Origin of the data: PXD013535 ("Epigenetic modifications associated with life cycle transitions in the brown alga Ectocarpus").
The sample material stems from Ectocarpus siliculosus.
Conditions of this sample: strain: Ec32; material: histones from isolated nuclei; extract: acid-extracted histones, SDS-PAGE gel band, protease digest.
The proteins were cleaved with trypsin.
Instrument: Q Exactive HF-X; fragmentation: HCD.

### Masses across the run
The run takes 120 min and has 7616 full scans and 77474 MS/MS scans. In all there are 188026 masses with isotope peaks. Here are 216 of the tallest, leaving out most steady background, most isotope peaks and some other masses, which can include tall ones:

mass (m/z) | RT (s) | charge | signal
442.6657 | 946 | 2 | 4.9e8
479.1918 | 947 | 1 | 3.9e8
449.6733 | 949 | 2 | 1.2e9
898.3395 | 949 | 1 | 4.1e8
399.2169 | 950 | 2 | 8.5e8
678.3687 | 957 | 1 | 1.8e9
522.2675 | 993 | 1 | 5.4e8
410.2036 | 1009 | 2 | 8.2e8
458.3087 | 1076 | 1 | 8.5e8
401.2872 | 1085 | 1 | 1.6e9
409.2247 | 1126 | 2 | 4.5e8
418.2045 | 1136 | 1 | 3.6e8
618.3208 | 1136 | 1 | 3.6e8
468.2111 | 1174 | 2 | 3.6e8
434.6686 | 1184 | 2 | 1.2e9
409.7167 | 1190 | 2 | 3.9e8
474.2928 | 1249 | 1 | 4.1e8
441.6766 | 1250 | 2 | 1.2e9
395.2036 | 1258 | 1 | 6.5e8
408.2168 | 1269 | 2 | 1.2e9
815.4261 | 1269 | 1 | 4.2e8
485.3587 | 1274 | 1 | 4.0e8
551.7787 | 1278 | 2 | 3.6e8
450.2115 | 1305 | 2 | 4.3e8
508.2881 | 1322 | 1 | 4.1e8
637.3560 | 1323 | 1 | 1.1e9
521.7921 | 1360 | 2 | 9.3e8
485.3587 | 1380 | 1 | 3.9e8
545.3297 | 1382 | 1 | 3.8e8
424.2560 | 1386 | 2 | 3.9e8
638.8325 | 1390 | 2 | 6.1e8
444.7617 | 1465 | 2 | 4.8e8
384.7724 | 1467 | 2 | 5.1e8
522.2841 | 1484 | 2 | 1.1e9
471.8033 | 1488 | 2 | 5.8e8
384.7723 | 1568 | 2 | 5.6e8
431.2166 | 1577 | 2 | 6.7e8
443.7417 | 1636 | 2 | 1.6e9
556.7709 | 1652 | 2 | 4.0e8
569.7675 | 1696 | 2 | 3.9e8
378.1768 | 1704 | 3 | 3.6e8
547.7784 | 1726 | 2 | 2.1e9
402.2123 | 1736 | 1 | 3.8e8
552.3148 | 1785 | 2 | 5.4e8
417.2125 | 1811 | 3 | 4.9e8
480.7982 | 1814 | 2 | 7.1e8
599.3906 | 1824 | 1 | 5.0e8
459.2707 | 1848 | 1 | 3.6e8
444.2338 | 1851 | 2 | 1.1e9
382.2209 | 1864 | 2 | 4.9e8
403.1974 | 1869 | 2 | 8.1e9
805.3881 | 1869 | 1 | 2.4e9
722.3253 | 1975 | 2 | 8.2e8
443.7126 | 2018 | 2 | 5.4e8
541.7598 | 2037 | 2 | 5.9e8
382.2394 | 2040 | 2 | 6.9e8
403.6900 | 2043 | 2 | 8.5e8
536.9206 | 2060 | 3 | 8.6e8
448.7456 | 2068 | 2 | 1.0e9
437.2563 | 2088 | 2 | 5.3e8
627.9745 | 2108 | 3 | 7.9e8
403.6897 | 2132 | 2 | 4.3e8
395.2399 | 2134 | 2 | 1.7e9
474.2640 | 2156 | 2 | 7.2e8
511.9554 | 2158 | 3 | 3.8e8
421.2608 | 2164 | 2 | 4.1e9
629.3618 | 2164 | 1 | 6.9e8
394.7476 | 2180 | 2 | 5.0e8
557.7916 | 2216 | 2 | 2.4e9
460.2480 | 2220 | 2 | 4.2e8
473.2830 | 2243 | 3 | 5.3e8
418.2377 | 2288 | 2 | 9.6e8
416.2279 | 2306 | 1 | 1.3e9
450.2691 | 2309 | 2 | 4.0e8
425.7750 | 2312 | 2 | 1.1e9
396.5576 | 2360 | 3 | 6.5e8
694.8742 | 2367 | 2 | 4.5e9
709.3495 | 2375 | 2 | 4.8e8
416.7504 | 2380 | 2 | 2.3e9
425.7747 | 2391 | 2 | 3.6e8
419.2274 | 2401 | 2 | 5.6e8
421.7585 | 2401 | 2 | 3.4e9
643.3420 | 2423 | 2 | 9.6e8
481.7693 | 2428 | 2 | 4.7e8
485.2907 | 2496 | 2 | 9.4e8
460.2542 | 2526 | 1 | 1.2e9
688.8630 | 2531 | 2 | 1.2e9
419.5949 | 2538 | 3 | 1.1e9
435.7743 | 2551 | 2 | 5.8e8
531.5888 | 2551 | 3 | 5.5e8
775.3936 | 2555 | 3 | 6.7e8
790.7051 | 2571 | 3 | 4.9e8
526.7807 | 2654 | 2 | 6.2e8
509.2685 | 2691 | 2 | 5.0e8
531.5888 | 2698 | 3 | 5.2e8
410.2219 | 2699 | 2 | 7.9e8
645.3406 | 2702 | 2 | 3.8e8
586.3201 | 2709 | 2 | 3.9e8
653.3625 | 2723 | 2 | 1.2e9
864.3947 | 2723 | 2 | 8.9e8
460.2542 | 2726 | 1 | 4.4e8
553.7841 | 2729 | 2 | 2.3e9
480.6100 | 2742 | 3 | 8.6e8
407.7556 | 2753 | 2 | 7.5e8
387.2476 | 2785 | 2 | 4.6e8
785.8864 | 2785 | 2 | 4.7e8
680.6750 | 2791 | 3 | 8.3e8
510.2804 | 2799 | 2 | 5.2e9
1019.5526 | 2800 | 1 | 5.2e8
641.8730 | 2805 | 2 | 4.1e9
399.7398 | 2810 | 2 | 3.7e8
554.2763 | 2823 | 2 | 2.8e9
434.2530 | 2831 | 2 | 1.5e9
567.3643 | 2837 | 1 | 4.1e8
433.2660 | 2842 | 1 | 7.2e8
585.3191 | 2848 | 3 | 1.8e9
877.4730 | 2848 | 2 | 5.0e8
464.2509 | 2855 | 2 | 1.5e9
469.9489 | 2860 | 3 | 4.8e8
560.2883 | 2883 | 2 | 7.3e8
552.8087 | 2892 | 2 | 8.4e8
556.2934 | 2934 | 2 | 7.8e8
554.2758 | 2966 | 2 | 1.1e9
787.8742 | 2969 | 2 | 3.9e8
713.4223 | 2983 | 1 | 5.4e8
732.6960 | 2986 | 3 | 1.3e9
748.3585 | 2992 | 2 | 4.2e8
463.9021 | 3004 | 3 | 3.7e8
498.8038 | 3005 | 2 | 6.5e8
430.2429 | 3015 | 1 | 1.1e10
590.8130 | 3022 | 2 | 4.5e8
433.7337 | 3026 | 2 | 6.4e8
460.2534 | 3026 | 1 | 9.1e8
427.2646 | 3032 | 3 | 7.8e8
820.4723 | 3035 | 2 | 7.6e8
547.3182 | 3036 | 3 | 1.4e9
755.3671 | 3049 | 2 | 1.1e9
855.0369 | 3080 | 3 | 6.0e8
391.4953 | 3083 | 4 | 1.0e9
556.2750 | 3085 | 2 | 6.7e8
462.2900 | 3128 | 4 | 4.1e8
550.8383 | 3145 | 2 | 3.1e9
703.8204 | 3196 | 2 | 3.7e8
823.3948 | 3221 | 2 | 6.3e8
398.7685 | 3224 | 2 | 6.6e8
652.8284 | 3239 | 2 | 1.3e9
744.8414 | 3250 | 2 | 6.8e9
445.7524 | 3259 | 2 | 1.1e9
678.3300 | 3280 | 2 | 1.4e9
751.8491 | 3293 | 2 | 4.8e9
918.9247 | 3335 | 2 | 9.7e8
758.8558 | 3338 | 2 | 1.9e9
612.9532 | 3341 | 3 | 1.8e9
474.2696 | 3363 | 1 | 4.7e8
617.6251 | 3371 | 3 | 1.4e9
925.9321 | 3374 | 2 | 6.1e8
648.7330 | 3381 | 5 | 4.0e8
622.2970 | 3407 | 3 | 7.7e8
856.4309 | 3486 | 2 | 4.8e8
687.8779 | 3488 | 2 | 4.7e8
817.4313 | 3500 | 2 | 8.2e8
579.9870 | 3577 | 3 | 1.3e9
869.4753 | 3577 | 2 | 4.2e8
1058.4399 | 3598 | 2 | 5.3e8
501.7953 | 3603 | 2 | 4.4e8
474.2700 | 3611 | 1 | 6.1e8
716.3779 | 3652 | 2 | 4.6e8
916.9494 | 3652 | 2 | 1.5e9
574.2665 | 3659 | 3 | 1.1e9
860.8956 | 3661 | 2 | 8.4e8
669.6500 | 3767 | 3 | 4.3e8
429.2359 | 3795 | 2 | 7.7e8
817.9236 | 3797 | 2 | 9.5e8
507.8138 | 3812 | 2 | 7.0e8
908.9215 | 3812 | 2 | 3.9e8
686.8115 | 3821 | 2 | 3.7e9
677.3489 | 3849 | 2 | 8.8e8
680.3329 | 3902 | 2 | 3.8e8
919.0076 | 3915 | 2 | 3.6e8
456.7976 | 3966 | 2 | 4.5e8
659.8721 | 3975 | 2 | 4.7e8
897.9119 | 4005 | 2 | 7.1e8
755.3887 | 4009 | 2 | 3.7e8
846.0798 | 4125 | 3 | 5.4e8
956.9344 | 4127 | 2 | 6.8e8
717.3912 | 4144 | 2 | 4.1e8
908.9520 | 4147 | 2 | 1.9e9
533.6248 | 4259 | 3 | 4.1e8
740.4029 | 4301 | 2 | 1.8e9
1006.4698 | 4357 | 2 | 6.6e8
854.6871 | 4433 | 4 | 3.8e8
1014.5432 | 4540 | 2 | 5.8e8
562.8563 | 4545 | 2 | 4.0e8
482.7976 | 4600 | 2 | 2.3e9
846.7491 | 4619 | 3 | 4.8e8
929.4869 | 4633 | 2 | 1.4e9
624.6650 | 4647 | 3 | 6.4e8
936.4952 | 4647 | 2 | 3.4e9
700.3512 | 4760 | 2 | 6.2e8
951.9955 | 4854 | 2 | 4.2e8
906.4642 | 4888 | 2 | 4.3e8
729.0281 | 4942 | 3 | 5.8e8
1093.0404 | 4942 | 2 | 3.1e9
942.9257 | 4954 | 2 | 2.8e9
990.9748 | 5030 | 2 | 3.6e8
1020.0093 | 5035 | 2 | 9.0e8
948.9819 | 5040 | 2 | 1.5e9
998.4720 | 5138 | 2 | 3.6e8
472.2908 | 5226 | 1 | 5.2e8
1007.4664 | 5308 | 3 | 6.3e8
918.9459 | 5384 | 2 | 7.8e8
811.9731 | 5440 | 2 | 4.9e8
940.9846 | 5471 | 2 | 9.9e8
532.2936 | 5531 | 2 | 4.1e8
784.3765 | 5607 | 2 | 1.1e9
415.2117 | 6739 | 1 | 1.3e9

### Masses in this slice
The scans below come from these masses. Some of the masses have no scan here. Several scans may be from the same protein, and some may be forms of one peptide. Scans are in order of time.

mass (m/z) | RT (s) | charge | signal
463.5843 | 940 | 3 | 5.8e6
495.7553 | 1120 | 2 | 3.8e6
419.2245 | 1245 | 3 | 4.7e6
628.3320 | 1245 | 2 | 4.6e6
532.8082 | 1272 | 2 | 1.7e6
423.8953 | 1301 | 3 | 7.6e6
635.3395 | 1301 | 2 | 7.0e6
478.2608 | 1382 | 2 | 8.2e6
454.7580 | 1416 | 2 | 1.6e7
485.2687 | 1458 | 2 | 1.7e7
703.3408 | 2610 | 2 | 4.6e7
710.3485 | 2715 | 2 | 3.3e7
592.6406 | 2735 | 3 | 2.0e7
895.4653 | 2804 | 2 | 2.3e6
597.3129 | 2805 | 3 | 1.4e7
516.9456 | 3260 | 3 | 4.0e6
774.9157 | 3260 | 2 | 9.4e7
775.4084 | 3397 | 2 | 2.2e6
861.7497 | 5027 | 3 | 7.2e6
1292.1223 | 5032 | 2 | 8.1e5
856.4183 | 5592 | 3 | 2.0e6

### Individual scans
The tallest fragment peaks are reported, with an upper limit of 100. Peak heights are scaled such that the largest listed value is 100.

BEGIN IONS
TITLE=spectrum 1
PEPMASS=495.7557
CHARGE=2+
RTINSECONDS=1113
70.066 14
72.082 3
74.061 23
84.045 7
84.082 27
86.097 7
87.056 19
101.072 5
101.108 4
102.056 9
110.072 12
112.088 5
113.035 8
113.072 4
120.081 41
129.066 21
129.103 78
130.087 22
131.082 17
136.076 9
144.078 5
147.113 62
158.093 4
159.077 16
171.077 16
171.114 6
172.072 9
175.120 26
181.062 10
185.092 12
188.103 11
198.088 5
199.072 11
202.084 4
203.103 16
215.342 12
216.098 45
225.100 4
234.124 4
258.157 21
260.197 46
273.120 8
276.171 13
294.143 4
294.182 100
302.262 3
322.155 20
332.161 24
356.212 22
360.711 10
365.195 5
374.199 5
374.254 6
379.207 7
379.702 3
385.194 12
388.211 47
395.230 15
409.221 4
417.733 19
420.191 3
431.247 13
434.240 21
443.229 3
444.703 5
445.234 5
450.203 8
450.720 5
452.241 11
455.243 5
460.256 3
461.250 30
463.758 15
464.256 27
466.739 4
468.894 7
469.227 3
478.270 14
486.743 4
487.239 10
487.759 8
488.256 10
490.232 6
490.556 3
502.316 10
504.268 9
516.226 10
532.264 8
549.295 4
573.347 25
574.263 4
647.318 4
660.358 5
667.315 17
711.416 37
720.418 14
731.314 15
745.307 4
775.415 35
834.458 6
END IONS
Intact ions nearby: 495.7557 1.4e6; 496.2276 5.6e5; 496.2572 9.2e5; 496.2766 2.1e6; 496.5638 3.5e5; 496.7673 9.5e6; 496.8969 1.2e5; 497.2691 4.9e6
Annotated peaks: 70.066: imm P | 74.061: a1+ | 84.082: imm K-NH3 | 86.097: imm L/I | 87.056: imm N | 101.108: imm K | 112.088: imm R-NH3 | 129.103: y1-H2O+ | 130.087: y1-NH3+ | 147.113: y1+ | 188.103: a2+ | 198.088: b2-H2O+ | 199.072: b2-NH3+ | 216.098: b2+ | 260.197: y2+ | 356.212: y6-CH4SO++ | 379.207: y6-H2O++ | 388.211: y6++ | 445.234: y7++ | 463.758: prec-CH4SO++ | 487.239: prec-NH3++ | 516.226: internal PM[Oxidation]RD | 660.358: y5-H2O+ | 667.315: b6-CH4SO+ | 711.416: y6-CH4SO+ | 731.314: b6+ | 775.415: y6+
Possible identities:
  TNPM[Oxidation]RDLK	0.40
Source protein: 50S ribosomal protein L5, chloroplastic (Esi_0175_0012, D7FN46), if the peptide is right

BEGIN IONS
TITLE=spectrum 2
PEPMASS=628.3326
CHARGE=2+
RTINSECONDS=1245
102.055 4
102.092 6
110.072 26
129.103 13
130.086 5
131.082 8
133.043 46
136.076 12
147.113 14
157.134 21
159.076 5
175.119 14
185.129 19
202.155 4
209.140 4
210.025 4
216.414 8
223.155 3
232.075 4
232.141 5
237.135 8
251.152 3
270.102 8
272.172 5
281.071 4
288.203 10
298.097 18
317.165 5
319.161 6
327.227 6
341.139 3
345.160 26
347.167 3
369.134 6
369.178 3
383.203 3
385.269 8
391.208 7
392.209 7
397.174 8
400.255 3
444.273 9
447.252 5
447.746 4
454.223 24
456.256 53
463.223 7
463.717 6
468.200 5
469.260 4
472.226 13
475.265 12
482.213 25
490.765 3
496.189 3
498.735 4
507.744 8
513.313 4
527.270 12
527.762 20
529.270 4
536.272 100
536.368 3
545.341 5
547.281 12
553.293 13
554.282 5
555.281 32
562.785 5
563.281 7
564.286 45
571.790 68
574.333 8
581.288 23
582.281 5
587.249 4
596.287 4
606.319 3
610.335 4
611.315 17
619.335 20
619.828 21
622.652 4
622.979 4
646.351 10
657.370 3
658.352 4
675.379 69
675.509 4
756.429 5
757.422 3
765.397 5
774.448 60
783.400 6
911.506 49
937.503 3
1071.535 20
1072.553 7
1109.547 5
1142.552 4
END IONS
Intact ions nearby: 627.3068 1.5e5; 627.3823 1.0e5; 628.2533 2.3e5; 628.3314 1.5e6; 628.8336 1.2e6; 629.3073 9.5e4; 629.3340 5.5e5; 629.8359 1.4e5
Annotated peaks: 110.072: imm H | 129.103: y1-H2O+ | 130.086: y1-NH3+ | 133.043: imm C(cam) | 147.113: y1+ | 157.134: a2+ | 185.129: b2+ | 209.140: internal HV-CO | 232.075: internal AC[Carbamidomethyl] | 237.135: internal HV | 270.102: internal C[Carbamidomethyl]H-CO | 298.097: internal C[Carbamidomethyl]H | 317.165: a3+ | 319.161: y3+ | 345.160: b3+ | 369.134: internal AC[Carbamidomethyl]H | 391.208: b7++ | 447.252: y8-H2O++ | 447.746: y8-NH3++ | 454.223: a4+ | 456.256: y8++ | 468.200: internal AC[Carbamidomethyl]HV | 469.260: b8++ | 475.265: y4+ | 482.213: b4+ | 527.270: y9-H2O++ | 527.762: y9-NH3++ | 536.272: y9++ | 553.293: a5+ | 555.281: b10++ | 562.785: y10-H2O++ | 563.281: b5-H2O+ | 571.790: y10++ | 574.333: y5+ | 581.288: b5+ | 657.370: y6-H2O+ | 658.352: y6-NH3+ | 675.379: y6+ | 756.429: y7-H2O+ | 757.422: y7-NH3+ | 774.448: y7+ | 911.506: y8+ | 937.503: b8+ | 1071.535: y9+ | 1109.547: b10+
Possible identities:
  IAC[Carbamidomethyl]HVTVRGDK	0.99
Source protein: 50S ribosomal protein L5, chloroplastic (Esi_0175_0012, D7FN46)

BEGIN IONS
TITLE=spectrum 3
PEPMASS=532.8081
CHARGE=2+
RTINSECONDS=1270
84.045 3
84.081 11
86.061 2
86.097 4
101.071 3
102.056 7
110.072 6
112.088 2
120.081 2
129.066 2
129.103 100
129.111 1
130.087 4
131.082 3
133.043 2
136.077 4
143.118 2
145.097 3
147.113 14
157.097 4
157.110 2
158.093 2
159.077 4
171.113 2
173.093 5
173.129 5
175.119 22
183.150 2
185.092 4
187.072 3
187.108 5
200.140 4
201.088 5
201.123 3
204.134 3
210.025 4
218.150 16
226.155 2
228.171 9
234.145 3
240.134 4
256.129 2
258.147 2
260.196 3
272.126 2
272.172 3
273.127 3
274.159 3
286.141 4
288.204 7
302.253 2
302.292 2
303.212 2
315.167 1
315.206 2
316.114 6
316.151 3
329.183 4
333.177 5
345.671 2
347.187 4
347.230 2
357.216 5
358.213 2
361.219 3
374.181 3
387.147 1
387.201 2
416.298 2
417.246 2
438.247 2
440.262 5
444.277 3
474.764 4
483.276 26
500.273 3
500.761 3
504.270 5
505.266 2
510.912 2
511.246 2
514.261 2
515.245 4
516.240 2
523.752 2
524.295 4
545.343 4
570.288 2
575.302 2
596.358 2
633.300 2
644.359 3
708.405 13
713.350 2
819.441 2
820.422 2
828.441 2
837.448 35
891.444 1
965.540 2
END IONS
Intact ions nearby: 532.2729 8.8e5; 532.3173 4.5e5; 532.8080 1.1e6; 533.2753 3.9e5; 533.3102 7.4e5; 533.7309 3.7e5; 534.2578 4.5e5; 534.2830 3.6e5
Annotated peaks: 84.045: imm E-H2O | 84.081: imm K-NH3 | 86.097: imm L/I | 102.056: imm E | 112.088: imm R-NH3 | 136.077: imm Y | 157.110: y1-H2O+ | 158.093: y1-NH3+ | 175.119: y1+ | 228.171: b2+ | 303.212: y2+ | 357.216: b3+ | 416.298: y3+ | 474.764: y7-NH3++ | 483.276: y7++ | 524.295: prec-NH3++ | 545.343: y4+ | 708.405: y5+ | 819.441: y6-H2O+ | 820.422: y6-NH3+ | 837.448: y6+ | 965.540: y7+
Possible identities:
  VKEYELKR	0.99
Source protein: 50S ribosomal protein L5, chloroplastic (Esi_0175_0012, D7FN46)

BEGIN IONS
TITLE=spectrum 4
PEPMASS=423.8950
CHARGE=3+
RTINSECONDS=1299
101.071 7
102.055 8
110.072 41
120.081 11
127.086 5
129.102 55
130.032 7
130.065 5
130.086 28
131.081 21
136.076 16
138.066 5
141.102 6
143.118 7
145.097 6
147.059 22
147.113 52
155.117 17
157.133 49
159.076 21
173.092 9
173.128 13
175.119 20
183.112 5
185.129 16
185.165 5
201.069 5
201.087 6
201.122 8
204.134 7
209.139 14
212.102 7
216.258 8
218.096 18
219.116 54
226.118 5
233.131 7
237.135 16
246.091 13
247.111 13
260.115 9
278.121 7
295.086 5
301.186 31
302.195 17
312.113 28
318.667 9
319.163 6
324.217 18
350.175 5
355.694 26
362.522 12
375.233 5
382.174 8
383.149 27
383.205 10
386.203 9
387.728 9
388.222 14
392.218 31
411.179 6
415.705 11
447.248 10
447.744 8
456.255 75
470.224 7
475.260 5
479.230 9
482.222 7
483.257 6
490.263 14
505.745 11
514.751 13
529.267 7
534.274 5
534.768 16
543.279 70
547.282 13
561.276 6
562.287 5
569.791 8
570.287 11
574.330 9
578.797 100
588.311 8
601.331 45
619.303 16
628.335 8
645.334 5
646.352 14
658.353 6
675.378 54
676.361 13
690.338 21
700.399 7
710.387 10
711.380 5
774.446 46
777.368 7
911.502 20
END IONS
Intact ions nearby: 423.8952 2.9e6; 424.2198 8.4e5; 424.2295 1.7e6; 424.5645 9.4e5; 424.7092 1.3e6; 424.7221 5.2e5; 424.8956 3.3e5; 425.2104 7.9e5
Relative to scan 2, the neutral mass is about 14.01 Da heavier. Shared peaks include that scan's y1+, y3+, y4+, y5+, y6+, y7+, y8+ and y8++. Moved by the same mass, divided by the ion's charge: scan 2's b10++ to 562.287, y9++ to 543.279, y10++ to 578.797.
Annotated peaks: 110.072: imm H | 129.102: y1-H2O+ | 130.086: y1-NH3+ | 147.113: y1+ | 157.133: a2+ | 185.129: b2+ | 319.163: y3+ | 362.522: y9+++ | 383.149: internal AC[Propionamide]H | 386.203: y10+++ | 387.728: y7++ | 411.179: internal C[Propionamide]HV | 447.248: y8-H2O++ | 447.744: y8-NH3++ | 456.255: y8++ | 475.260: y4+ | 534.274: y9-H2O++ | 534.768: y9-NH3++ | 543.279: y9++ | 562.287: b10++ | 569.791: y10-H2O++ | 570.287: y10-NH3++ | 574.330: y5+ | 578.797: y10++ | 658.353: y6-NH3+ | 675.378: y6+ | 774.446: y7+ | 911.502: y8+
Possible identities:
  IAC[Propionamide]HVTVRGDK	0.90
Source protein: 50S ribosomal protein L5, chloroplastic (Esi_0175_0012, D7FN46)

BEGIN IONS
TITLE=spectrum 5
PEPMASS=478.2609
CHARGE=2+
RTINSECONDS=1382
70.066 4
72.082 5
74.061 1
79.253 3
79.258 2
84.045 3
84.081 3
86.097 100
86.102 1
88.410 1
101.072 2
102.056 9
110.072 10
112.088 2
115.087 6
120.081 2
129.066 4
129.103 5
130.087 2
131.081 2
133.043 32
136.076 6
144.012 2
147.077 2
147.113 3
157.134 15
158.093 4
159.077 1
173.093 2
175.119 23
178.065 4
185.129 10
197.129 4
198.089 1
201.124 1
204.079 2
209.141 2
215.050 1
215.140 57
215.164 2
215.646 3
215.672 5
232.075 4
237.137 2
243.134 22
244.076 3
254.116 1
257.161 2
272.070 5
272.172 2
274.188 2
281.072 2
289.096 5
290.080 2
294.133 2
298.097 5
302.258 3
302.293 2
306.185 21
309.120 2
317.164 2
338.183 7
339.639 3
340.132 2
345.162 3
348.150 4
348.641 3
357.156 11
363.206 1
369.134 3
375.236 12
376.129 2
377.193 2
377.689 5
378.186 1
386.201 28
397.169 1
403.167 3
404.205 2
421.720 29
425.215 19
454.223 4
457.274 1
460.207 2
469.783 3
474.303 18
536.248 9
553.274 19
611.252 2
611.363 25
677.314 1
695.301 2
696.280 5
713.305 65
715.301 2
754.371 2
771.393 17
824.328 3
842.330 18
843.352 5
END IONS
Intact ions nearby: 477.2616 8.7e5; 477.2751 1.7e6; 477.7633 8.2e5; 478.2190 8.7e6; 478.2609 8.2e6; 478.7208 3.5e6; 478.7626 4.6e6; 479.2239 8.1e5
Against scan 2, the neutral mass is about 300.14 Da lighter. Shared peaks include scan 2's b2+ and b3+. Shifted by that mass: that scan's y4+ to 175.119 (y1+ here), y5+ to 274.188 (y2+ here), y6+ to 375.236 (y3+ here), y7+ to 474.303 (y4+ here), y8+ to 611.363 (y5+ here).
Annotated peaks: 72.082: imm V | 74.061: imm T | 86.097: imm L/I | 110.072: imm H | 112.088: imm R-NH3 | 133.043: imm C(cam) | 157.134: a2+ | 158.093: y1-NH3+ | 175.119: y1+ | 185.129: b2+ | 201.124: internal VT | 204.079: internal AC[Carbamidomethyl]-CO | 209.141: internal HV-CO | 232.075: internal AC[Carbamidomethyl] | 237.137: internal HV | 257.161: y2-NH3+ | 274.188: y2+ | 298.097: internal C[Carbamidomethyl]H | 306.185: y5++ | 317.164: a3+ | 345.162: b3+ | 369.134: internal AC[Carbamidomethyl]H | 375.236: y3+ | 377.193: y6-H2O++ | 377.689: y6-NH3++ | 386.201: y6++ | 397.169: internal C[Carbamidomethyl]HV | 421.720: y7++ | 457.274: y4-NH3+ | 474.303: y4+ | 611.363: y5+ | 754.371: y6-NH3+ | 771.393: y6+
Possible identities:
  IAC[Carbamidomethyl]HVTVR	0.99
Source protein: 50S ribosomal protein L5, chloroplastic (Esi_0175_0012, D7FN46)
Further peaks fit a co-eluting peptide: LEC[Carbamidomethyl]QSYR [z=2] - 243.134: b2+ | 338.183: y2+ | 403.167: b3+ | 425.215: y3+ | 553.274: y4+ | 713.305: y5+

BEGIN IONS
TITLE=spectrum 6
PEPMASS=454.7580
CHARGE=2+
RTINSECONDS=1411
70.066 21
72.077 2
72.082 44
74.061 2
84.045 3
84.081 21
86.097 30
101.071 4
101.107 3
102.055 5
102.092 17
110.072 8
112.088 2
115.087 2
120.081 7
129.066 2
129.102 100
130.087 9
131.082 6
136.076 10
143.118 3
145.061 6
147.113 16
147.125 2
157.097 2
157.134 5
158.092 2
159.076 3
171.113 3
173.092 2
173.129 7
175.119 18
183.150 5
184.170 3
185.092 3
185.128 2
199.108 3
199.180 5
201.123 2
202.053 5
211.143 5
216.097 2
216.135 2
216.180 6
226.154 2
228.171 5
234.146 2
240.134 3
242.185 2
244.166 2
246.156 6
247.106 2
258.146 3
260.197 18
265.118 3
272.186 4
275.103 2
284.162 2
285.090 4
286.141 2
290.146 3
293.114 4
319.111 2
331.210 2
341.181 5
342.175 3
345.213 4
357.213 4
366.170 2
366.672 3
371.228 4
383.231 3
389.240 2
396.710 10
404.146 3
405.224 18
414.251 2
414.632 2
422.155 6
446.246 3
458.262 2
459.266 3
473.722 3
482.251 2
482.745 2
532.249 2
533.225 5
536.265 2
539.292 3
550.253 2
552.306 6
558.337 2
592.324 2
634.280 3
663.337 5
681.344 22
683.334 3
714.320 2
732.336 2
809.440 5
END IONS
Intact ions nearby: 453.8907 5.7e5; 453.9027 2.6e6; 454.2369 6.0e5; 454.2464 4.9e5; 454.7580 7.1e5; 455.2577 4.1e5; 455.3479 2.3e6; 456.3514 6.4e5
Relative to scan 3, the neutral mass is about 156.10 Da lighter. Shared peaks include scan 3's b2+ and b3+. Moved by the same mass: scan 3's y2+ to 147.113 (y1+ here), y3+ to 260.197 (y2+ here), y4+ to 389.240 (y3+ here), y5+ to 552.306 (y4+ here), y6+ to 681.344 (y5+ here).
Annotated peaks: 72.082: imm V | 84.045: imm E-H2O | 84.081: imm K-NH3 | 86.097: imm L/I | 101.107: imm K | 102.055: imm E | 129.102: y1-H2O+ | 130.087: y1-NH3+ | 136.076: imm Y | 147.113: y1+ | 211.143: b2-NH3+ | 228.171: b2+ | 242.185: y2-H2O+ | 260.197: y2+ | 357.213: b3+ | 371.228: y3-H2O+ | 389.240: y3+ | 396.710: y6-NH3++ | 404.146: internal EYE-H2O | 405.224: y6++ | 422.155: internal EYE | 446.246: prec-NH3++ | 550.253: internal KEYE | 552.306: y4+ | 663.337: y5-H2O+ | 681.344: y5+ | 809.440: y6+
Possible identities:
  VKEYELK	0.99
Source protein: 50S ribosomal protein L5, chloroplastic (Esi_0175_0012, D7FN46)

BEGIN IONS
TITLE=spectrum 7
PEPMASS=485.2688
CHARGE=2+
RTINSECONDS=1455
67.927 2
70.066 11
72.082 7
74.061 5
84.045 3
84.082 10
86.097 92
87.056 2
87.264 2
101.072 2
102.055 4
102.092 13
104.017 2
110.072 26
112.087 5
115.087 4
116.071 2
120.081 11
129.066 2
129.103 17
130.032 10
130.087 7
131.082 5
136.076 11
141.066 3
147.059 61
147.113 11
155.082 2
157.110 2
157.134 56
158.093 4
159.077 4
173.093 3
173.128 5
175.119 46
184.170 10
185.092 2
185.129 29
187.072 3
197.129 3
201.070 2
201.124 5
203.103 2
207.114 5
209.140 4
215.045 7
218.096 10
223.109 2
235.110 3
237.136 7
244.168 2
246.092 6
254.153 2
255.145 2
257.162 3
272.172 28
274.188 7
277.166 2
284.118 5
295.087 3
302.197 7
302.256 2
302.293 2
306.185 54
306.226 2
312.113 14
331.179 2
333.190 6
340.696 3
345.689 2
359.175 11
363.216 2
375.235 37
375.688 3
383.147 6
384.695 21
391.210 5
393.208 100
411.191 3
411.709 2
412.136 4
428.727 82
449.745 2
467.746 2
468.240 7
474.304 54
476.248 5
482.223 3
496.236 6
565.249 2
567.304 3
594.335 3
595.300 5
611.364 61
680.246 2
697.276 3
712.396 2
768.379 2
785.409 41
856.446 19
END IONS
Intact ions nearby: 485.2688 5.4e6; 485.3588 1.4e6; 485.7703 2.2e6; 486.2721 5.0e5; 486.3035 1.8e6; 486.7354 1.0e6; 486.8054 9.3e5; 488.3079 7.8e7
Compared with scan 5, this peptide measures about 14.02 Da heavier. Recurring here: that scan's b2+, y1+, y2+, y3+, y4+, y5+ and y5++. Moved by the same mass, divided by the ion's charge: that scan's b3+ to 359.175, y6+ to 785.409, y6++ to 393.208, y7++ to 428.727.
Annotated peaks: 72.082: imm V | 74.061: imm T | 86.097: imm L/I | 110.072: imm H | 112.087: imm R-NH3 | 157.110: y1-H2O+ | 157.134: a2+ | 158.093: y1-NH3+ | 173.128: internal VT-CO | 175.119: y1+ | 185.129: b2+ | 201.124: internal VT | 209.140: internal HV-CO | 218.096: internal AC[Propionamide]-CO | 237.136: internal HV | 246.092: internal AC[Propionamide] | 257.162: y2-NH3+ | 274.188: y2+ | 284.118: internal C[Propionamide]H-CO | 306.185: y5++ | 312.113: internal C[Propionamide]H | 331.179: a3+ | 359.175: b3+ | 375.235: y3+ | 383.147: internal AC[Propionamide]H | 384.695: y6-NH3++ | 393.208: y6++ | 428.727: y7++ | 468.240: a4+ | 474.304: y4+ | 496.236: b4+ | 567.304: a5+ | 594.335: y5-NH3+ | 595.300: b5+ | 611.364: y5+ | 768.379: y6-NH3+ | 785.409: y6+ | 856.446: y7+
Possible identities:
  IAC[Propionamide]HVTVR	0.90
Source protein: 50S ribosomal protein L5, chloroplastic (Esi_0175_0012, D7FN46)

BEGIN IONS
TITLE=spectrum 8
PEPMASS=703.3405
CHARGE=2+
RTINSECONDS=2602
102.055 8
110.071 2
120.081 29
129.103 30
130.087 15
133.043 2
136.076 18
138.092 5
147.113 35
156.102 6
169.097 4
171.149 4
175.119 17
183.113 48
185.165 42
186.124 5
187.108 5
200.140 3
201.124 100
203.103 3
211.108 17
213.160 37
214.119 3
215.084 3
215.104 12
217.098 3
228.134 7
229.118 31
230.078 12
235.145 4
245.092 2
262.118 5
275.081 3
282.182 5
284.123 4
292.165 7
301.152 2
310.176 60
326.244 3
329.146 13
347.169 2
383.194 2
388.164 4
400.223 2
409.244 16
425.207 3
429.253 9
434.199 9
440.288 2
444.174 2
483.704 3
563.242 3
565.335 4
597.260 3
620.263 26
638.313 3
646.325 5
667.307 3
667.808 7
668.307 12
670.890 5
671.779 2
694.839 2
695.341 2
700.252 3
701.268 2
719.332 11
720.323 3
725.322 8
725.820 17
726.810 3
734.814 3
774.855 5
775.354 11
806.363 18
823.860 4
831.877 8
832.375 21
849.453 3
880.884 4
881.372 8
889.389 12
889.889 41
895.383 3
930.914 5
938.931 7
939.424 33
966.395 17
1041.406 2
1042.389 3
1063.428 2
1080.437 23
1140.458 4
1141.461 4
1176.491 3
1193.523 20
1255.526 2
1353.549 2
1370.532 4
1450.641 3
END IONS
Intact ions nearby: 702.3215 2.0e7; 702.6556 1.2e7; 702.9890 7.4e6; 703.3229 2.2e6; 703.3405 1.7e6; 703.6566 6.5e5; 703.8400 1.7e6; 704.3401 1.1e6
Annotated peaks: 102.055: imm E | 133.043: imm C(cam) | 175.119: y1+ | 185.165: a2+ | 213.160: b2+ | 326.244: b3+ | 347.169: y3+ | 388.164: internal LNC[Carbamidomethyl] | 434.199: y4+ | 440.288: b4+ | 483.704: y9++ | 563.242: y5+ | 597.260: y11++ | 620.263: y6+ | 719.332: y7+ | 806.363: y8+ | 966.395: y9+ | 1080.437: y10+ | 1176.491: y11-NH3+ | 1193.523: y11+
Possible identities:
  LVLNC[Carbamidomethyl]SVGESGDR	0.99
Source protein: 50S ribosomal protein L5, chloroplastic (Esi_0175_0012, D7FN46)

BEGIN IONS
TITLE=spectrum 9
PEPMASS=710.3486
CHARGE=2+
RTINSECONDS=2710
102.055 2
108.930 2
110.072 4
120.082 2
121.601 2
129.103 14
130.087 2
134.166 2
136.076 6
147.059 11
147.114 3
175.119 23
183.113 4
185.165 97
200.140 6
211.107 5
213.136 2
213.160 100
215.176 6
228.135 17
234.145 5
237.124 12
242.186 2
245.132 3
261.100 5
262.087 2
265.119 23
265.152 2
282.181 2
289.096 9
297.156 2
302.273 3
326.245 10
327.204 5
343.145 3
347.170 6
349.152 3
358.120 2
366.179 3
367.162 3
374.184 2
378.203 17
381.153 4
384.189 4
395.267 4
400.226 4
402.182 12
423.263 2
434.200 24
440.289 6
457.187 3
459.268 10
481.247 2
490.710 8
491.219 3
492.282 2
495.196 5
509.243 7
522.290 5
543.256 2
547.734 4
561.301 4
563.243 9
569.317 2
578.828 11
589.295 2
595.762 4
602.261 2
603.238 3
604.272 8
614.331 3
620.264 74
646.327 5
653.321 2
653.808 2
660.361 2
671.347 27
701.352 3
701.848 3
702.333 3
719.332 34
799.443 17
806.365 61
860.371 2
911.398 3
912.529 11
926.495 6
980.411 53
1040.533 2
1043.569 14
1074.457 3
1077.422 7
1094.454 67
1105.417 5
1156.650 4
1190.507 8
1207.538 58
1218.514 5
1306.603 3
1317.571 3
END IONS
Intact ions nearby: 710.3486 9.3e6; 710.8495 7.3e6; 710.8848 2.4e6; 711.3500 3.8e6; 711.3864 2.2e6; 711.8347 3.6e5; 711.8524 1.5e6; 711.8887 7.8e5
Compared with scan 8, this peptide measures about 14.02 Da heavier. Shared peaks include scan 8's b4+, y1+, y3+, y4+, y5+, y6+, y7+ and y8+. Moved by the same mass, divided by the ion's charge: scan 8's y9+ to 980.411, y9++ to 490.710, y10+ to 1094.454, y11+ to 1207.538, y11++ to 604.272.
Annotated peaks: 102.055: imm E | 175.119: y1+ | 185.165: a2+ | 200.140: internal LN-CO | 213.160: b2+ | 228.135: internal LN | 261.100: internal NC[Propionamide]-CO | 262.087: internal C[Propionamide]S | 289.096: internal NC[Propionamide] | 326.245: b3+ | 327.204: internal VLN | 347.170: y3+ | 402.182: internal LNC[Propionamide] | 423.263: b4-NH3+ | 434.200: y4+ | 440.289: b4+ | 490.710: y9++ | 547.734: y10++ | 563.243: y5+ | 595.762: y11-NH3++ | 603.238: y6-NH3+ | 604.272: y11++ | 614.331: b5+ | 620.264: y6+ | 653.808: y12++ | 719.332: y7+ | 806.365: y8+ | 980.411: y9+ | 1077.422: y10-NH3+ | 1094.454: y10+ | 1190.507: y11-NH3+ | 1207.538: y11+ | 1306.603: y12+
Possible identities:
  LVLNC[Propionamide]SVGESGDR	0.90
Source protein: 50S ribosomal protein L5, chloroplastic (Esi_0175_0012, D7FN46)

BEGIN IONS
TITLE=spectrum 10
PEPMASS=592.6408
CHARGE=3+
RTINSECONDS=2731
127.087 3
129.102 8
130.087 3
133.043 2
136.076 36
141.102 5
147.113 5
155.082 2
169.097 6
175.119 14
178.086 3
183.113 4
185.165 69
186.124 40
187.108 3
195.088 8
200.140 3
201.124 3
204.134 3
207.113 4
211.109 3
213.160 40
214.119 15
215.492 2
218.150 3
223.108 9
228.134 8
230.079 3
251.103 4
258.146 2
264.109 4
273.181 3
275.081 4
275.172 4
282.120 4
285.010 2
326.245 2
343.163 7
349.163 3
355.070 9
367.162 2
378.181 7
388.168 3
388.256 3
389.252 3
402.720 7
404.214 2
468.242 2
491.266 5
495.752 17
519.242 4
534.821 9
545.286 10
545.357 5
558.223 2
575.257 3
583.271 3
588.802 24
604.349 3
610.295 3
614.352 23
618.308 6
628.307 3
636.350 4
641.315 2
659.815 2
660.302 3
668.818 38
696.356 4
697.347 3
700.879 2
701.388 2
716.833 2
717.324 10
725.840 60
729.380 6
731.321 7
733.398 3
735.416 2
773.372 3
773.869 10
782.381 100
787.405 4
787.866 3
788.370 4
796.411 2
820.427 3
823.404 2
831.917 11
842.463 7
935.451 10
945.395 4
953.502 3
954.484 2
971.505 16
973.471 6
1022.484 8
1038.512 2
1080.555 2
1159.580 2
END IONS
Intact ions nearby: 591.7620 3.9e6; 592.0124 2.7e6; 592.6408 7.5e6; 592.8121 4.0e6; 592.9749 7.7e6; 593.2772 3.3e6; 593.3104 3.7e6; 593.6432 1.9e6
Compared with scan 8, the neutral mass is about 370.23 Da heavier. Shared peaks include scan 8's b2+, b3+ and y1+. Shifted by that mass, divided by the ion's charge: that scan's y9++ to 668.818 (y12++ here), y11++ to 782.381 (y14++ here).
Annotated peaks: 133.043: imm C(cam) | 169.097: internal SV-H2O | 175.119: y1+ | 185.165: a2+ | 186.124: y3-H2O++ | 187.108: internal SV | 200.140: internal LN-CO | 213.160: b2+ | 228.134: internal LN | 273.181: y4++ | 275.081: internal NC[Carbamidomethyl] | 326.245: b3+ | 388.168: internal LNC[Carbamidomethyl] | 389.252: y3+ | 402.720: y7++ | 495.752: y9++ | 545.286: y10++ | 545.357: y4+ | 588.802: y11++ | 659.815: y12-H2O++ | 660.302: y12-NH3++ | 668.818: y12++ | 716.833: y13-H2O++ | 717.324: y13-NH3++ | 725.840: y13++ | 773.372: y14-H2O++ | 773.869: y14-NH3++ | 782.381: y14++ | 787.405: y7-NH3+ | 823.404: y15-NH3++ | 831.917: y15++ | 973.471: y9-NH3+ | 1159.580: y11-NH3+
Possible identities:
  LVLNC[Carbamidomethyl]SVGESGDRLTR	0.99
Source protein: 50S ribosomal protein L5, chloroplastic (Esi_0175_0012, D7FN46)

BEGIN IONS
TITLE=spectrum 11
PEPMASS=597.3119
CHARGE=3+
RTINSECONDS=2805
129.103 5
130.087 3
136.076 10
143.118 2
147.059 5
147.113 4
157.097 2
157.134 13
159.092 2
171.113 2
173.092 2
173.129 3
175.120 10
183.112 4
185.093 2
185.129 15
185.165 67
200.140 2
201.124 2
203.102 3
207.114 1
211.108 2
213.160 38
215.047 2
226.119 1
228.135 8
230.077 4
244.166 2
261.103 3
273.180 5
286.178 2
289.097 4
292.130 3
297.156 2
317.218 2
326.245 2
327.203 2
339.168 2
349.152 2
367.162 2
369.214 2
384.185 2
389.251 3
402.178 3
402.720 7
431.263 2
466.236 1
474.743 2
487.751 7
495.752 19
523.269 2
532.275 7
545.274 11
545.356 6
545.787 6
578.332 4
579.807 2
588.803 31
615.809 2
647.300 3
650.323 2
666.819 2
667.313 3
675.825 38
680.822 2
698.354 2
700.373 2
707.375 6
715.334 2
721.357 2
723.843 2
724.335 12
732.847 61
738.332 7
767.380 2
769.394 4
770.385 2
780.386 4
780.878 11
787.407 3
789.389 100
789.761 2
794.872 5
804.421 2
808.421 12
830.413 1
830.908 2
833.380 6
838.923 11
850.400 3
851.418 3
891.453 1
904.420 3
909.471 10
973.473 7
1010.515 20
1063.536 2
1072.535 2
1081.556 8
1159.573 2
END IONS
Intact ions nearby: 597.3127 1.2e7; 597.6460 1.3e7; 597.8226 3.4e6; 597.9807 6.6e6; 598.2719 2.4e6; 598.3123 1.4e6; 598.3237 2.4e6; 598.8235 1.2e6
Compared with scan 10, the neutral mass is about 14.01 Da heavier. The peaks in common include that scan's b3+, y1+, y3+, y4+, y4++, y7++, y9++ and y11++. Moved by the same mass, divided by the ion's charge: that scan's y12++ to 675.825, y13++ to 732.847, y14++ to 789.389, y15++ to 838.923.
Annotated peaks: 129.103: internal VG-CO | 157.097: internal VG | 175.120: y1+ | 185.165: a2+ | 200.140: internal LN-CO | 213.160: b2+ | 228.135: internal LN | 261.103: internal NC[Propionamide]-CO | 273.180: y4++ | 289.097: internal NC[Propionamide] | 326.245: b3+ | 327.203: internal VLN | 389.251: y3+ | 402.178: internal LNC[Propionamide] | 402.720: y7++ | 495.752: y9++ | 545.356: y4+ | 588.803: y11++ | 666.819: y12-H2O++ | 667.313: y12-NH3++ | 675.825: y12++ | 700.373: y6-NH3+ | 723.843: y13-H2O++ | 724.335: y13-NH3++ | 732.847: y13++ | 780.386: y14-H2O++ | 780.878: y14-NH3++ | 787.407: y7-NH3+ | 789.389: y14++ | 830.413: y15-NH3++ | 830.908: y15-NH3++ isotope | 838.923: y15++ | 973.473: y9-NH3+ | 1072.535: y10-NH3+ | 1159.573: y11-NH3+
Possible identities:
  LVLNC[Propionamide]SVGESGDRLTR	0.90
Source protein: 50S ribosomal protein L5, chloroplastic (Esi_0175_0012, D7FN46)

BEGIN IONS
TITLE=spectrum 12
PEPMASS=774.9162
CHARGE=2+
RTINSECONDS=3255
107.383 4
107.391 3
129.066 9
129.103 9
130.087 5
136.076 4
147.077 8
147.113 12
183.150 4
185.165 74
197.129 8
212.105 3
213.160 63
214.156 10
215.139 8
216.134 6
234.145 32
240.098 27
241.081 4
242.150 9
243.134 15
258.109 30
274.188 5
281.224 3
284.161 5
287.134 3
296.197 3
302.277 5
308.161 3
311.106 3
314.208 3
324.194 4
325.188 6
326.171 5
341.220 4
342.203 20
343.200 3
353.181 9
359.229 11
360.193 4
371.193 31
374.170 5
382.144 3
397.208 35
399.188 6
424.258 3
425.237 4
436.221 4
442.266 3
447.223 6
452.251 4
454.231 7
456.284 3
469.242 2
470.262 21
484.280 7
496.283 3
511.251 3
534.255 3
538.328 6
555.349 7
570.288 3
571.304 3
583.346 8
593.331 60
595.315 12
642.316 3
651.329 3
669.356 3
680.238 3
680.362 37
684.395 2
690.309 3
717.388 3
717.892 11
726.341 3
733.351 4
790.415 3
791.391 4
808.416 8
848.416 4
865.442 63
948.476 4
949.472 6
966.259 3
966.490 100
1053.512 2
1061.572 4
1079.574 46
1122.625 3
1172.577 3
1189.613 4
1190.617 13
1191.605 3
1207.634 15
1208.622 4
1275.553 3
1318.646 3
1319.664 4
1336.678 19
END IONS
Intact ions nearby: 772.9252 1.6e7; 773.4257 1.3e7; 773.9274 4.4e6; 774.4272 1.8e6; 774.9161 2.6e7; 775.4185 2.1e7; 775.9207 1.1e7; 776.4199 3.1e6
Annotated peaks: 129.103: y1-H2O+ | 130.087: y1-NH3+ | 136.076: imm Y | 147.113: y1+ | 185.165: a2+ | 197.129: internal PV | 213.160: b2+ | 214.156: internal QL-CO | 215.139: internal LT | 216.134: y2-H2O+ | 234.145: y2+ | 240.098: internal EQ-H2O | 242.150: internal QL | 243.134: internal LE | 258.109: internal EQ | 284.161: internal SPV | 287.134: internal TGQ | 314.208: a3+ | 324.194: b3-H2O+ | 325.188: internal QLT-H2O | 342.203: b3+ | 343.200: internal QLT | 353.181: internal LEQ-H2O | 360.193: internal PVY | 371.193: internal LEQ | 374.170: internal TGQS | 397.208: y3+ | 442.266: a4+ | 447.223: internal SPVY | 452.251: b4-H2O+ | 470.262: b4+ | 484.280: internal LEQL | 496.283: y4+ | 555.349: a5+ | 583.346: b5+ | 593.331: y5+ | 595.315: y11-H2O++ | 680.362: y6+ | 684.395: b6+ | 790.415: y7-H2O+ | 791.391: y7-NH3+ | 808.416: y7+ | 848.416: y8-NH3+ | 865.442: y8+ | 948.476: y9-H2O+ | 949.472: y9-NH3+ | 966.490: y9+ | 1061.572: y10-H2O+ | 1079.574: y10+ | 1189.613: y11-H2O+ | 1190.617: y11-NH3+ | 1207.634: y11+ | 1336.678: y12+
Possible identities:
  VLEQLTGQSPVYSK	0.99
Source protein: 50S ribosomal protein L5, chloroplastic (Esi_0175_0012, D7FN46)

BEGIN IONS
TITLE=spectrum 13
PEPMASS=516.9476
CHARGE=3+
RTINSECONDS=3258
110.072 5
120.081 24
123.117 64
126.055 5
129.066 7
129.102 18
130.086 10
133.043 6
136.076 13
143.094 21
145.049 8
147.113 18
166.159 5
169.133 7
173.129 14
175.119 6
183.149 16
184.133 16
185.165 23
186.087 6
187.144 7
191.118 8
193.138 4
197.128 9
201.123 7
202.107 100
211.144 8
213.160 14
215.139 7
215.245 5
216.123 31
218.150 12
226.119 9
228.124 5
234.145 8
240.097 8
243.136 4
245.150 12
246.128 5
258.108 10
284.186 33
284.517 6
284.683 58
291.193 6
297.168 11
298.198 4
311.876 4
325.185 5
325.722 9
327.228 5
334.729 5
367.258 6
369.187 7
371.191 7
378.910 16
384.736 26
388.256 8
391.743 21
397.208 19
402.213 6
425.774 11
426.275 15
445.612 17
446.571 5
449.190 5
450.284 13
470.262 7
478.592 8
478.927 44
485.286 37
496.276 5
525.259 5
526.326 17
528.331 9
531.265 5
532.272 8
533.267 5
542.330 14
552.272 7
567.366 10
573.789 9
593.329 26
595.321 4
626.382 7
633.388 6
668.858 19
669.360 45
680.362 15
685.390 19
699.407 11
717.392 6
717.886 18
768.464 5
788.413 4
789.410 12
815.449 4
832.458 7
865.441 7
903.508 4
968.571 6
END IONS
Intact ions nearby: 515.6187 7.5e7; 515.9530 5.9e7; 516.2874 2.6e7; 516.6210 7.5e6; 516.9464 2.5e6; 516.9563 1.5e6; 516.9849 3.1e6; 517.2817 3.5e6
Same neutral mass as scan 12, at another charge and at about the same time. Shared peaks include scan 12's b4+, y1+, y2+, y3+, y4+, y5+, y6+ and y8+.
Annotated peaks: 129.102: y1-H2O+ | 130.086: y1-NH3+ | 136.076: imm Y | 147.113: y1+ | 185.165: a2+ | 213.160: b2+ | 234.145: y2+ | 297.168: y5++ | 397.208: y3+ | 470.262: b4+ | 496.276: y4+ | 593.329: y5+ | 680.362: y6+ | 865.441: y8+
Possible identities:
  VLEQLTGQSPVYSK	0.90
Source protein: 50S ribosomal protein L5, chloroplastic (Esi_0175_0012, D7FN46)

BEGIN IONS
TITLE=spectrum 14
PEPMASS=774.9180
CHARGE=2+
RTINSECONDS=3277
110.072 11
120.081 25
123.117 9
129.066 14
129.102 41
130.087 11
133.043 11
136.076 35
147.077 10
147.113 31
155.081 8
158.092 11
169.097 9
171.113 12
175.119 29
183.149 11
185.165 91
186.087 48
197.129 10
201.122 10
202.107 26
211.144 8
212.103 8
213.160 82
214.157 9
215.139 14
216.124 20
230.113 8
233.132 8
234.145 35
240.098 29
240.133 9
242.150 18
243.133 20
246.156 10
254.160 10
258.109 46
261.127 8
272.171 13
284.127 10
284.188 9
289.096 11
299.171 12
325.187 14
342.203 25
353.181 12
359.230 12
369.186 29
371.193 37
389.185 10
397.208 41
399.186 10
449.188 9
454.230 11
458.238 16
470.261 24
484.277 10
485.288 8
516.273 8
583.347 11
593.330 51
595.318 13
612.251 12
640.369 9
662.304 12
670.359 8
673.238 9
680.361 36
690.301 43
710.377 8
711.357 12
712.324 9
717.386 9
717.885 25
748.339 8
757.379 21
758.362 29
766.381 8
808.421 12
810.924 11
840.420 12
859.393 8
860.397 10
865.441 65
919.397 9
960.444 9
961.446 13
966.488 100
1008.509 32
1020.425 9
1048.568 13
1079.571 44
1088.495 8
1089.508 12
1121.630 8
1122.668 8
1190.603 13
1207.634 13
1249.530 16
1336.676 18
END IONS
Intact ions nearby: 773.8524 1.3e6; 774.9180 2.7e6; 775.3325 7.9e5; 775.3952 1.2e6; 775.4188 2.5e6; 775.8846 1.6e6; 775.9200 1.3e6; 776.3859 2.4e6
The same neutral mass as scan 13, at another charge and at about the same time. The peaks in common include scan 13's b2+, b4+, y1+, y2+, y3+, y5+, y6+ and y8+.
Annotated peaks: 129.102: y1-H2O+ | 130.087: y1-NH3+ | 136.076: imm Y | 147.113: y1+ | 185.165: a2+ | 213.160: b2+ | 234.145: y2+ | 342.203: b3+ | 353.181: internal LEQ-H2O | 371.193: internal LEQ | 397.208: y3+ | 470.261: b4+ | 484.277: internal LEQL | 583.347: b5+ | 593.330: y5+ | 595.318: y11-H2O++ | 680.361: y6+ | 808.421: y7+ | 865.441: y8+ | 966.488: y9+ | 1079.571: y10+ | 1190.603: y11-NH3+ | 1207.634: y11+ | 1336.676: y12+
Possible identities:
  VLEQLTGQSPVYSK	0.99
Source protein: 50S ribosomal protein L5, chloroplastic (Esi_0175_0012, D7FN46)

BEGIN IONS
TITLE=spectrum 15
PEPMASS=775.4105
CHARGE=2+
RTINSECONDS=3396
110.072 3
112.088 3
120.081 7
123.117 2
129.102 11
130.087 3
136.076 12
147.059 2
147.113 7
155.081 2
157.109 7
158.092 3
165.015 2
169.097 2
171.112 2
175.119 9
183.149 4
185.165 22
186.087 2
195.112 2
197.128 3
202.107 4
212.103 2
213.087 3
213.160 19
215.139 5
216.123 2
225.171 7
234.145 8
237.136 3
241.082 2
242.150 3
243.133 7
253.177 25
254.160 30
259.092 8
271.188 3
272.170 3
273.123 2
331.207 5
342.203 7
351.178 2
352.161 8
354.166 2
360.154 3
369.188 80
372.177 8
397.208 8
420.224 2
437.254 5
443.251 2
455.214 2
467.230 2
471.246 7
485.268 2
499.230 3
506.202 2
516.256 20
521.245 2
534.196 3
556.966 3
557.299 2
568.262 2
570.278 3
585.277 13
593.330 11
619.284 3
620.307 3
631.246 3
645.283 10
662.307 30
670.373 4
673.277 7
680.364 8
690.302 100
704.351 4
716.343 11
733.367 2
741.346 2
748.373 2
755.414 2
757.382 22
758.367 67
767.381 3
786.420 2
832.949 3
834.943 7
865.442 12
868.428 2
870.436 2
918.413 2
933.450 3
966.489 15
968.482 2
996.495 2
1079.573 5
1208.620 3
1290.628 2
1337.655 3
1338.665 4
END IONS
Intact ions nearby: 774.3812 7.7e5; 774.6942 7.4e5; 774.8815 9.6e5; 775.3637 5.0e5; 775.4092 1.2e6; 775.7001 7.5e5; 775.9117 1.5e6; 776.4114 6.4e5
Compared with scan 14, the neutral mass is about 0.98 Da heavier. Shared peaks include that scan's y1+, y2+, y3+, y5+, y6+, y8+, y9+ and y10+. Moved by the same mass: that scan's b4+ to 471.246, y11+ to 1208.620, y12+ to 1337.655.
Annotated peaks: 129.102: y1-H2O+ | 130.087: y1-NH3+ | 136.076: imm Y | 147.113: y1+ | 185.165: a2+ | 213.160: b2+ | 234.145: y2+ | 342.203: b3+ | 397.208: y3+ | 443.251: a4+ | 471.246: b4+ | 593.330: y5+ | 680.364: y6+ | 865.442: y8+ | 966.489: y9+ | 1079.573: y10+ | 1208.620: y11+ | 1337.655: y12+ | 1338.665: y12+ isotope
Possible identities:
  VLEQ[Deamidated]LTGQSPVYSK	0.99
Source protein: 50S ribosomal protein L5, chloroplastic (Esi_0175_0012, D7FN46)

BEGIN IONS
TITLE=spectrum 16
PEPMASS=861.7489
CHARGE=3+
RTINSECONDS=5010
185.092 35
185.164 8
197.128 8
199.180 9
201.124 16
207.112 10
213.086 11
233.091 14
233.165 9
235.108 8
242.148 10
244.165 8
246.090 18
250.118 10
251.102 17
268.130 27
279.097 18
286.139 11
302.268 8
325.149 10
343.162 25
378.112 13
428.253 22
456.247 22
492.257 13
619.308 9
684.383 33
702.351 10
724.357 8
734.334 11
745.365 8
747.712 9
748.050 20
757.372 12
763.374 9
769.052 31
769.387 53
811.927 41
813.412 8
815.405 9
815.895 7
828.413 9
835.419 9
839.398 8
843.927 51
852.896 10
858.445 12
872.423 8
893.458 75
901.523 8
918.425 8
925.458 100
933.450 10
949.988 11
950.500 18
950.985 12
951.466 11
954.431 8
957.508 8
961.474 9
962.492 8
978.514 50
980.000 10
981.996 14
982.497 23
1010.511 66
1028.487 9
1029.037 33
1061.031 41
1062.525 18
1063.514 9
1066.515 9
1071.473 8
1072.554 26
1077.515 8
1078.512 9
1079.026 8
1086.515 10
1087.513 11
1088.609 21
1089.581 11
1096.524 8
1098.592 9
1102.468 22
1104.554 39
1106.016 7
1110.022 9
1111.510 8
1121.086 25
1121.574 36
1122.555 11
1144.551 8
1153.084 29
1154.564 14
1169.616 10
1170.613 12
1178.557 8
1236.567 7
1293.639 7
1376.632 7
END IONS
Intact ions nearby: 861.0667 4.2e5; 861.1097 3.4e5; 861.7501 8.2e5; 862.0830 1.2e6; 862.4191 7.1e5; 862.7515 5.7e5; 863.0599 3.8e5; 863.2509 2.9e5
Annotated peaks: 251.102: a2+ | 268.130: internal PST-H2O | 279.097: b2+ | 286.139: internal PST | 343.162: internal PSTG | 456.247: internal PSTGI | 492.257: y4+ | 619.308: internal PSTGIY | 684.383: y11++ | 734.334: b7+ | 745.365: y6-NH3+ | 769.052: y20+++ | 769.387: y20+++ isotope | 811.927: y14-CH4SO++ | 815.405: y13++ | 835.419: y14-NH3++ | 843.927: y14++ | 893.458: y15-CH4SO++ | 925.458: y15++ | 954.431: b9+ | 978.514: y17-CH4SO++ | 981.996: y16++ | 982.497: y16++ isotope | 1010.511: y17++ | 1029.037: y18-CH4SO++ | 1061.031: y18++ | 1072.554: y19-CH4SO++ | 1086.515: b19-NH3++ | 1104.554: y19++ | 1144.551: y20-NH3++ | 1153.084: y20++
Possible identities:
  YDPSTGIYGM[Oxidation]DFFVVLNRPGYR	0.90
Source protein: 50S ribosomal protein L5, chloroplastic (Esi_0175_0012, D7FN46)

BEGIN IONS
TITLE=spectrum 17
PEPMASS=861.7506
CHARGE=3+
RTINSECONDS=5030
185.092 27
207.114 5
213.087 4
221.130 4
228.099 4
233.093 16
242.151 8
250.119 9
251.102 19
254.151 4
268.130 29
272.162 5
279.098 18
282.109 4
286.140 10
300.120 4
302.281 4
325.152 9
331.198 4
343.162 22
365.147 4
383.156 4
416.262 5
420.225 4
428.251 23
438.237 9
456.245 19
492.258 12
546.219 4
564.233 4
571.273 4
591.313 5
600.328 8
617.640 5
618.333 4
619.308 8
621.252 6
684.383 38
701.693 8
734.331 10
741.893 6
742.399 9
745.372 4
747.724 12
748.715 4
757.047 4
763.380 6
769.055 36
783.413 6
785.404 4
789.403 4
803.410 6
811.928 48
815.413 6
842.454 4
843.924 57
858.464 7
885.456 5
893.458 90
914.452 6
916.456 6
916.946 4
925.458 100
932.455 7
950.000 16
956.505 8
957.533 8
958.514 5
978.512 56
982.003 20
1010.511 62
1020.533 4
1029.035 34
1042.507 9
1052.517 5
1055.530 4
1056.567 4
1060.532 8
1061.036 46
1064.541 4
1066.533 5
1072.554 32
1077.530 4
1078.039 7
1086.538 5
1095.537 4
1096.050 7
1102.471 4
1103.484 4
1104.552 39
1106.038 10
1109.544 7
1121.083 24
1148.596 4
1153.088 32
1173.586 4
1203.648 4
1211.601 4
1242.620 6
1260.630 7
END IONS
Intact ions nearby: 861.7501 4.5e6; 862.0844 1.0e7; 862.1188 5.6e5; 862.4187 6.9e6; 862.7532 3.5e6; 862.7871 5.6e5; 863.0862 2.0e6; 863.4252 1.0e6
Same precursor as scan 16 and at about the same time. Recurring here: scan 16's y14++, y15++, y16++, y17++, y18++, y19++, y20++ and y20+++.
Annotated peaks: 185.092: internal PS | 213.087: internal DP | 251.102: a2+ | 254.151: internal TGI-H2O | 268.130: internal PST-H2O | 272.162: internal TGI | 279.098: b2+ | 282.109: internal DPS-H2O | 286.140: internal PST | 300.120: internal DPS | 343.162: internal PSTG | 456.245: internal PSTGI | 492.258: y4+ | 546.219: b5-H2O+ | 564.233: b5+ | 619.308: internal PSTGIY | 621.252: b6+ | 684.383: y11++ | 734.331: b7+ | 741.893: y12++ | 742.399: y12++ isotope | 745.372: y6-NH3+ | 769.055: y20+++ | 783.413: y13-CH4SO++ | 811.928: y14-CH4SO++ | 815.413: y13++ | 843.924: y14++ | 858.464: y7-NH3+ | 893.458: y15-CH4SO++ | 916.456: y15-H2O++ | 916.946: y15-NH3++ | 925.458: y15++ | 950.000: y16-CH4SO++ | 957.533: y8-NH3+ | 978.512: y17-CH4SO++ | 982.003: y16++ | 1010.511: y17++ | 1029.035: y18-CH4SO++ | 1052.517: y18-NH3++ | 1061.036: y18++ | 1072.554: y19-CH4SO++ | 1095.537: y19-H2O++ | 1096.050: y19-NH3++ | 1104.552: y19++ | 1121.083: y20-CH4SO++ | 1153.088: y20++
Possible identities:
  YDPSTGIYGM[Oxidation]DFFVVLNRPGYR	0.99
Source protein: 50S ribosomal protein L5, chloroplastic (Esi_0175_0012, D7FN46)

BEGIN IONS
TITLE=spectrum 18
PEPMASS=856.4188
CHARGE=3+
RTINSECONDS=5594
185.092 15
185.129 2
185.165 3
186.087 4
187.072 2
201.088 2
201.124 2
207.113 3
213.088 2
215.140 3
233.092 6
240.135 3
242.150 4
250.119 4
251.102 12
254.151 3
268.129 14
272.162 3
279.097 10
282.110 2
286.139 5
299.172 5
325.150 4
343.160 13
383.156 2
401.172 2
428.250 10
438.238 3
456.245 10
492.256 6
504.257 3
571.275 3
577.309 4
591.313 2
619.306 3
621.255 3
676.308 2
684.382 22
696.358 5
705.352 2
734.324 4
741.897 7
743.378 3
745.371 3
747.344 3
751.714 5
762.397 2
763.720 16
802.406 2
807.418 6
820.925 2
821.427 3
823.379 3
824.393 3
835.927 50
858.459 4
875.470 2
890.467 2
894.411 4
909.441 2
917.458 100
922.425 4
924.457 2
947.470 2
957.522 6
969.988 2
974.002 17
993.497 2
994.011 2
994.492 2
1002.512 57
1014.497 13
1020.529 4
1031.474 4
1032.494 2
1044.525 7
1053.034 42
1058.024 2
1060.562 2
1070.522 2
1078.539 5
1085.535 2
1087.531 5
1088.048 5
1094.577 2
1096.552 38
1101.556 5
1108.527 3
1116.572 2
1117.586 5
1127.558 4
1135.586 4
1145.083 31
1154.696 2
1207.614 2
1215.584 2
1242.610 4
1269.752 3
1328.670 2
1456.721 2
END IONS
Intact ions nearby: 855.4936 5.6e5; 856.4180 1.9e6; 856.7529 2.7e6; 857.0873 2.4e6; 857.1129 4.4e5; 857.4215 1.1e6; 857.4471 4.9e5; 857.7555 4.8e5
Relative to scan 16, this peptide measures about 15.99 Da lighter. The peaks in common include that scan's b2+, y4+ and y11++. Moved by the same mass, divided by the ion's charge: that scan's y13++ to 807.418, y14++ to 835.927, y15++ to 917.458, y16++ to 974.002, y17++ to 1002.512.
Annotated peaks: 185.092: internal PS | 213.088: internal DP | 251.102: a2+ | 254.151: internal TGI-H2O | 268.129: internal PST-H2O | 272.162: internal TGI | 279.097: b2+ | 286.139: internal PST | 343.160: internal PSTG | 456.245: internal PSTGI | 492.256: y4+ | 619.306: internal PSTGIY | 621.255: b6+ | 684.382: y11++ | 741.897: y12++ | 745.371: y6-NH3+ | 762.397: y6+ | 763.720: y20+++ | 807.418: y13++ | 835.927: y14++ | 858.459: y7-NH3+ | 917.458: y15++ | 957.522: y8-NH3+ | 974.002: y16++ | 993.497: y17-H2O++ | 1002.512: y17++ | 1044.525: y18-NH3++ | 1053.034: y18++ | 1096.552: y19++ | 1145.083: y20++
Possible identities:
  YDPSTGIYGMDFFVVLNRPGYR	0.99
Source protein: 50S ribosomal protein L5, chloroplastic (Esi_0175_0012, D7FN46)

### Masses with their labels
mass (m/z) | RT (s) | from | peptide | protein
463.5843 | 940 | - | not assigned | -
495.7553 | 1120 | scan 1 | TNPM[Oxidation]RDLK (only a guess) | 50S ribosomal protein L5, chloroplastic (D7FN46), if the peptide is right
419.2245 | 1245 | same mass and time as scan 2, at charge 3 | IAC[Carbamidomethyl]HVTVRGDK | 50S ribosomal protein L5, chloroplastic (D7FN46)
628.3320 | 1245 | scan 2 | IAC[Carbamidomethyl]HVTVRGDK | 50S ribosomal protein L5, chloroplastic (D7FN46)
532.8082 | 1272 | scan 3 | VKEYELKR | 50S ribosomal protein L5, chloroplastic (D7FN46)
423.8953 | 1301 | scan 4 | IAC[Propionamide]HVTVRGDK | 50S ribosomal protein L5, chloroplastic (D7FN46)
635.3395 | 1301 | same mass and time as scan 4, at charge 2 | IAC[Propionamide]HVTVRGDK | 50S ribosomal protein L5, chloroplastic (D7FN46)
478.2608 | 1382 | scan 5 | IAC[Carbamidomethyl]HVTVR | 50S ribosomal protein L5, chloroplastic (D7FN46)
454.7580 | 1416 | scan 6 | VKEYELK | 50S ribosomal protein L5, chloroplastic (D7FN46)
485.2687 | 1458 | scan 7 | IAC[Propionamide]HVTVR | 50S ribosomal protein L5, chloroplastic (D7FN46)
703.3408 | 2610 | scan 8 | LVLNC[Carbamidomethyl]SVGESGDR | 50S ribosomal protein L5, chloroplastic (D7FN46)
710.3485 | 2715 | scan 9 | LVLNC[Propionamide]SVGESGDR | 50S ribosomal protein L5, chloroplastic (D7FN46)
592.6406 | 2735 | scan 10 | LVLNC[Carbamidomethyl]SVGESGDRLTR | 50S ribosomal protein L5, chloroplastic (D7FN46)
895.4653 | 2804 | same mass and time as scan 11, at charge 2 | LVLNC[Propionamide]SVGESGDRLTR | 50S ribosomal protein L5, chloroplastic (D7FN46)
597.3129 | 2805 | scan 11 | LVLNC[Propionamide]SVGESGDRLTR | 50S ribosomal protein L5, chloroplastic (D7FN46)
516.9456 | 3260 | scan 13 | VLEQLTGQSPVYSK | 50S ribosomal protein L5, chloroplastic (D7FN46)
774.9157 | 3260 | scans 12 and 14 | VLEQLTGQSPVYSK | 50S ribosomal protein L5, chloroplastic (D7FN46)
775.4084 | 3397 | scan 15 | VLEQ[Deamidated]LTGQSPVYSK | 50S ribosomal protein L5, chloroplastic (D7FN46)
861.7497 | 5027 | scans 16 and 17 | YDPSTGIYGM[Oxidation]DFFVVLNRPGYR | 50S ribosomal protein L5, chloroplastic (D7FN46)
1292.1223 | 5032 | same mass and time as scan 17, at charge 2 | YDPSTGIYGM[Oxidation]DFFVVLNRPGYR | 50S ribosomal protein L5, chloroplastic (D7FN46)
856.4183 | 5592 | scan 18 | YDPSTGIYGMDFFVVLNRPGYR | 50S ribosomal protein L5, chloroplastic (D7FN46)

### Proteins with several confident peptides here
- Scans 2, 3, 4, 5, 6, 7, 8, 9, 10, 11, 12, 13, 14, 15, 16, 17 and 18: 8 peptides of 50S ribosomal protein L5, chloroplastic (Esi_0175_0012, D7FN46). These scans cover residues 17-32, 36-49, 65-75, 86-93 and 116-137 of its 173 residues. Scan 1 may belong here too.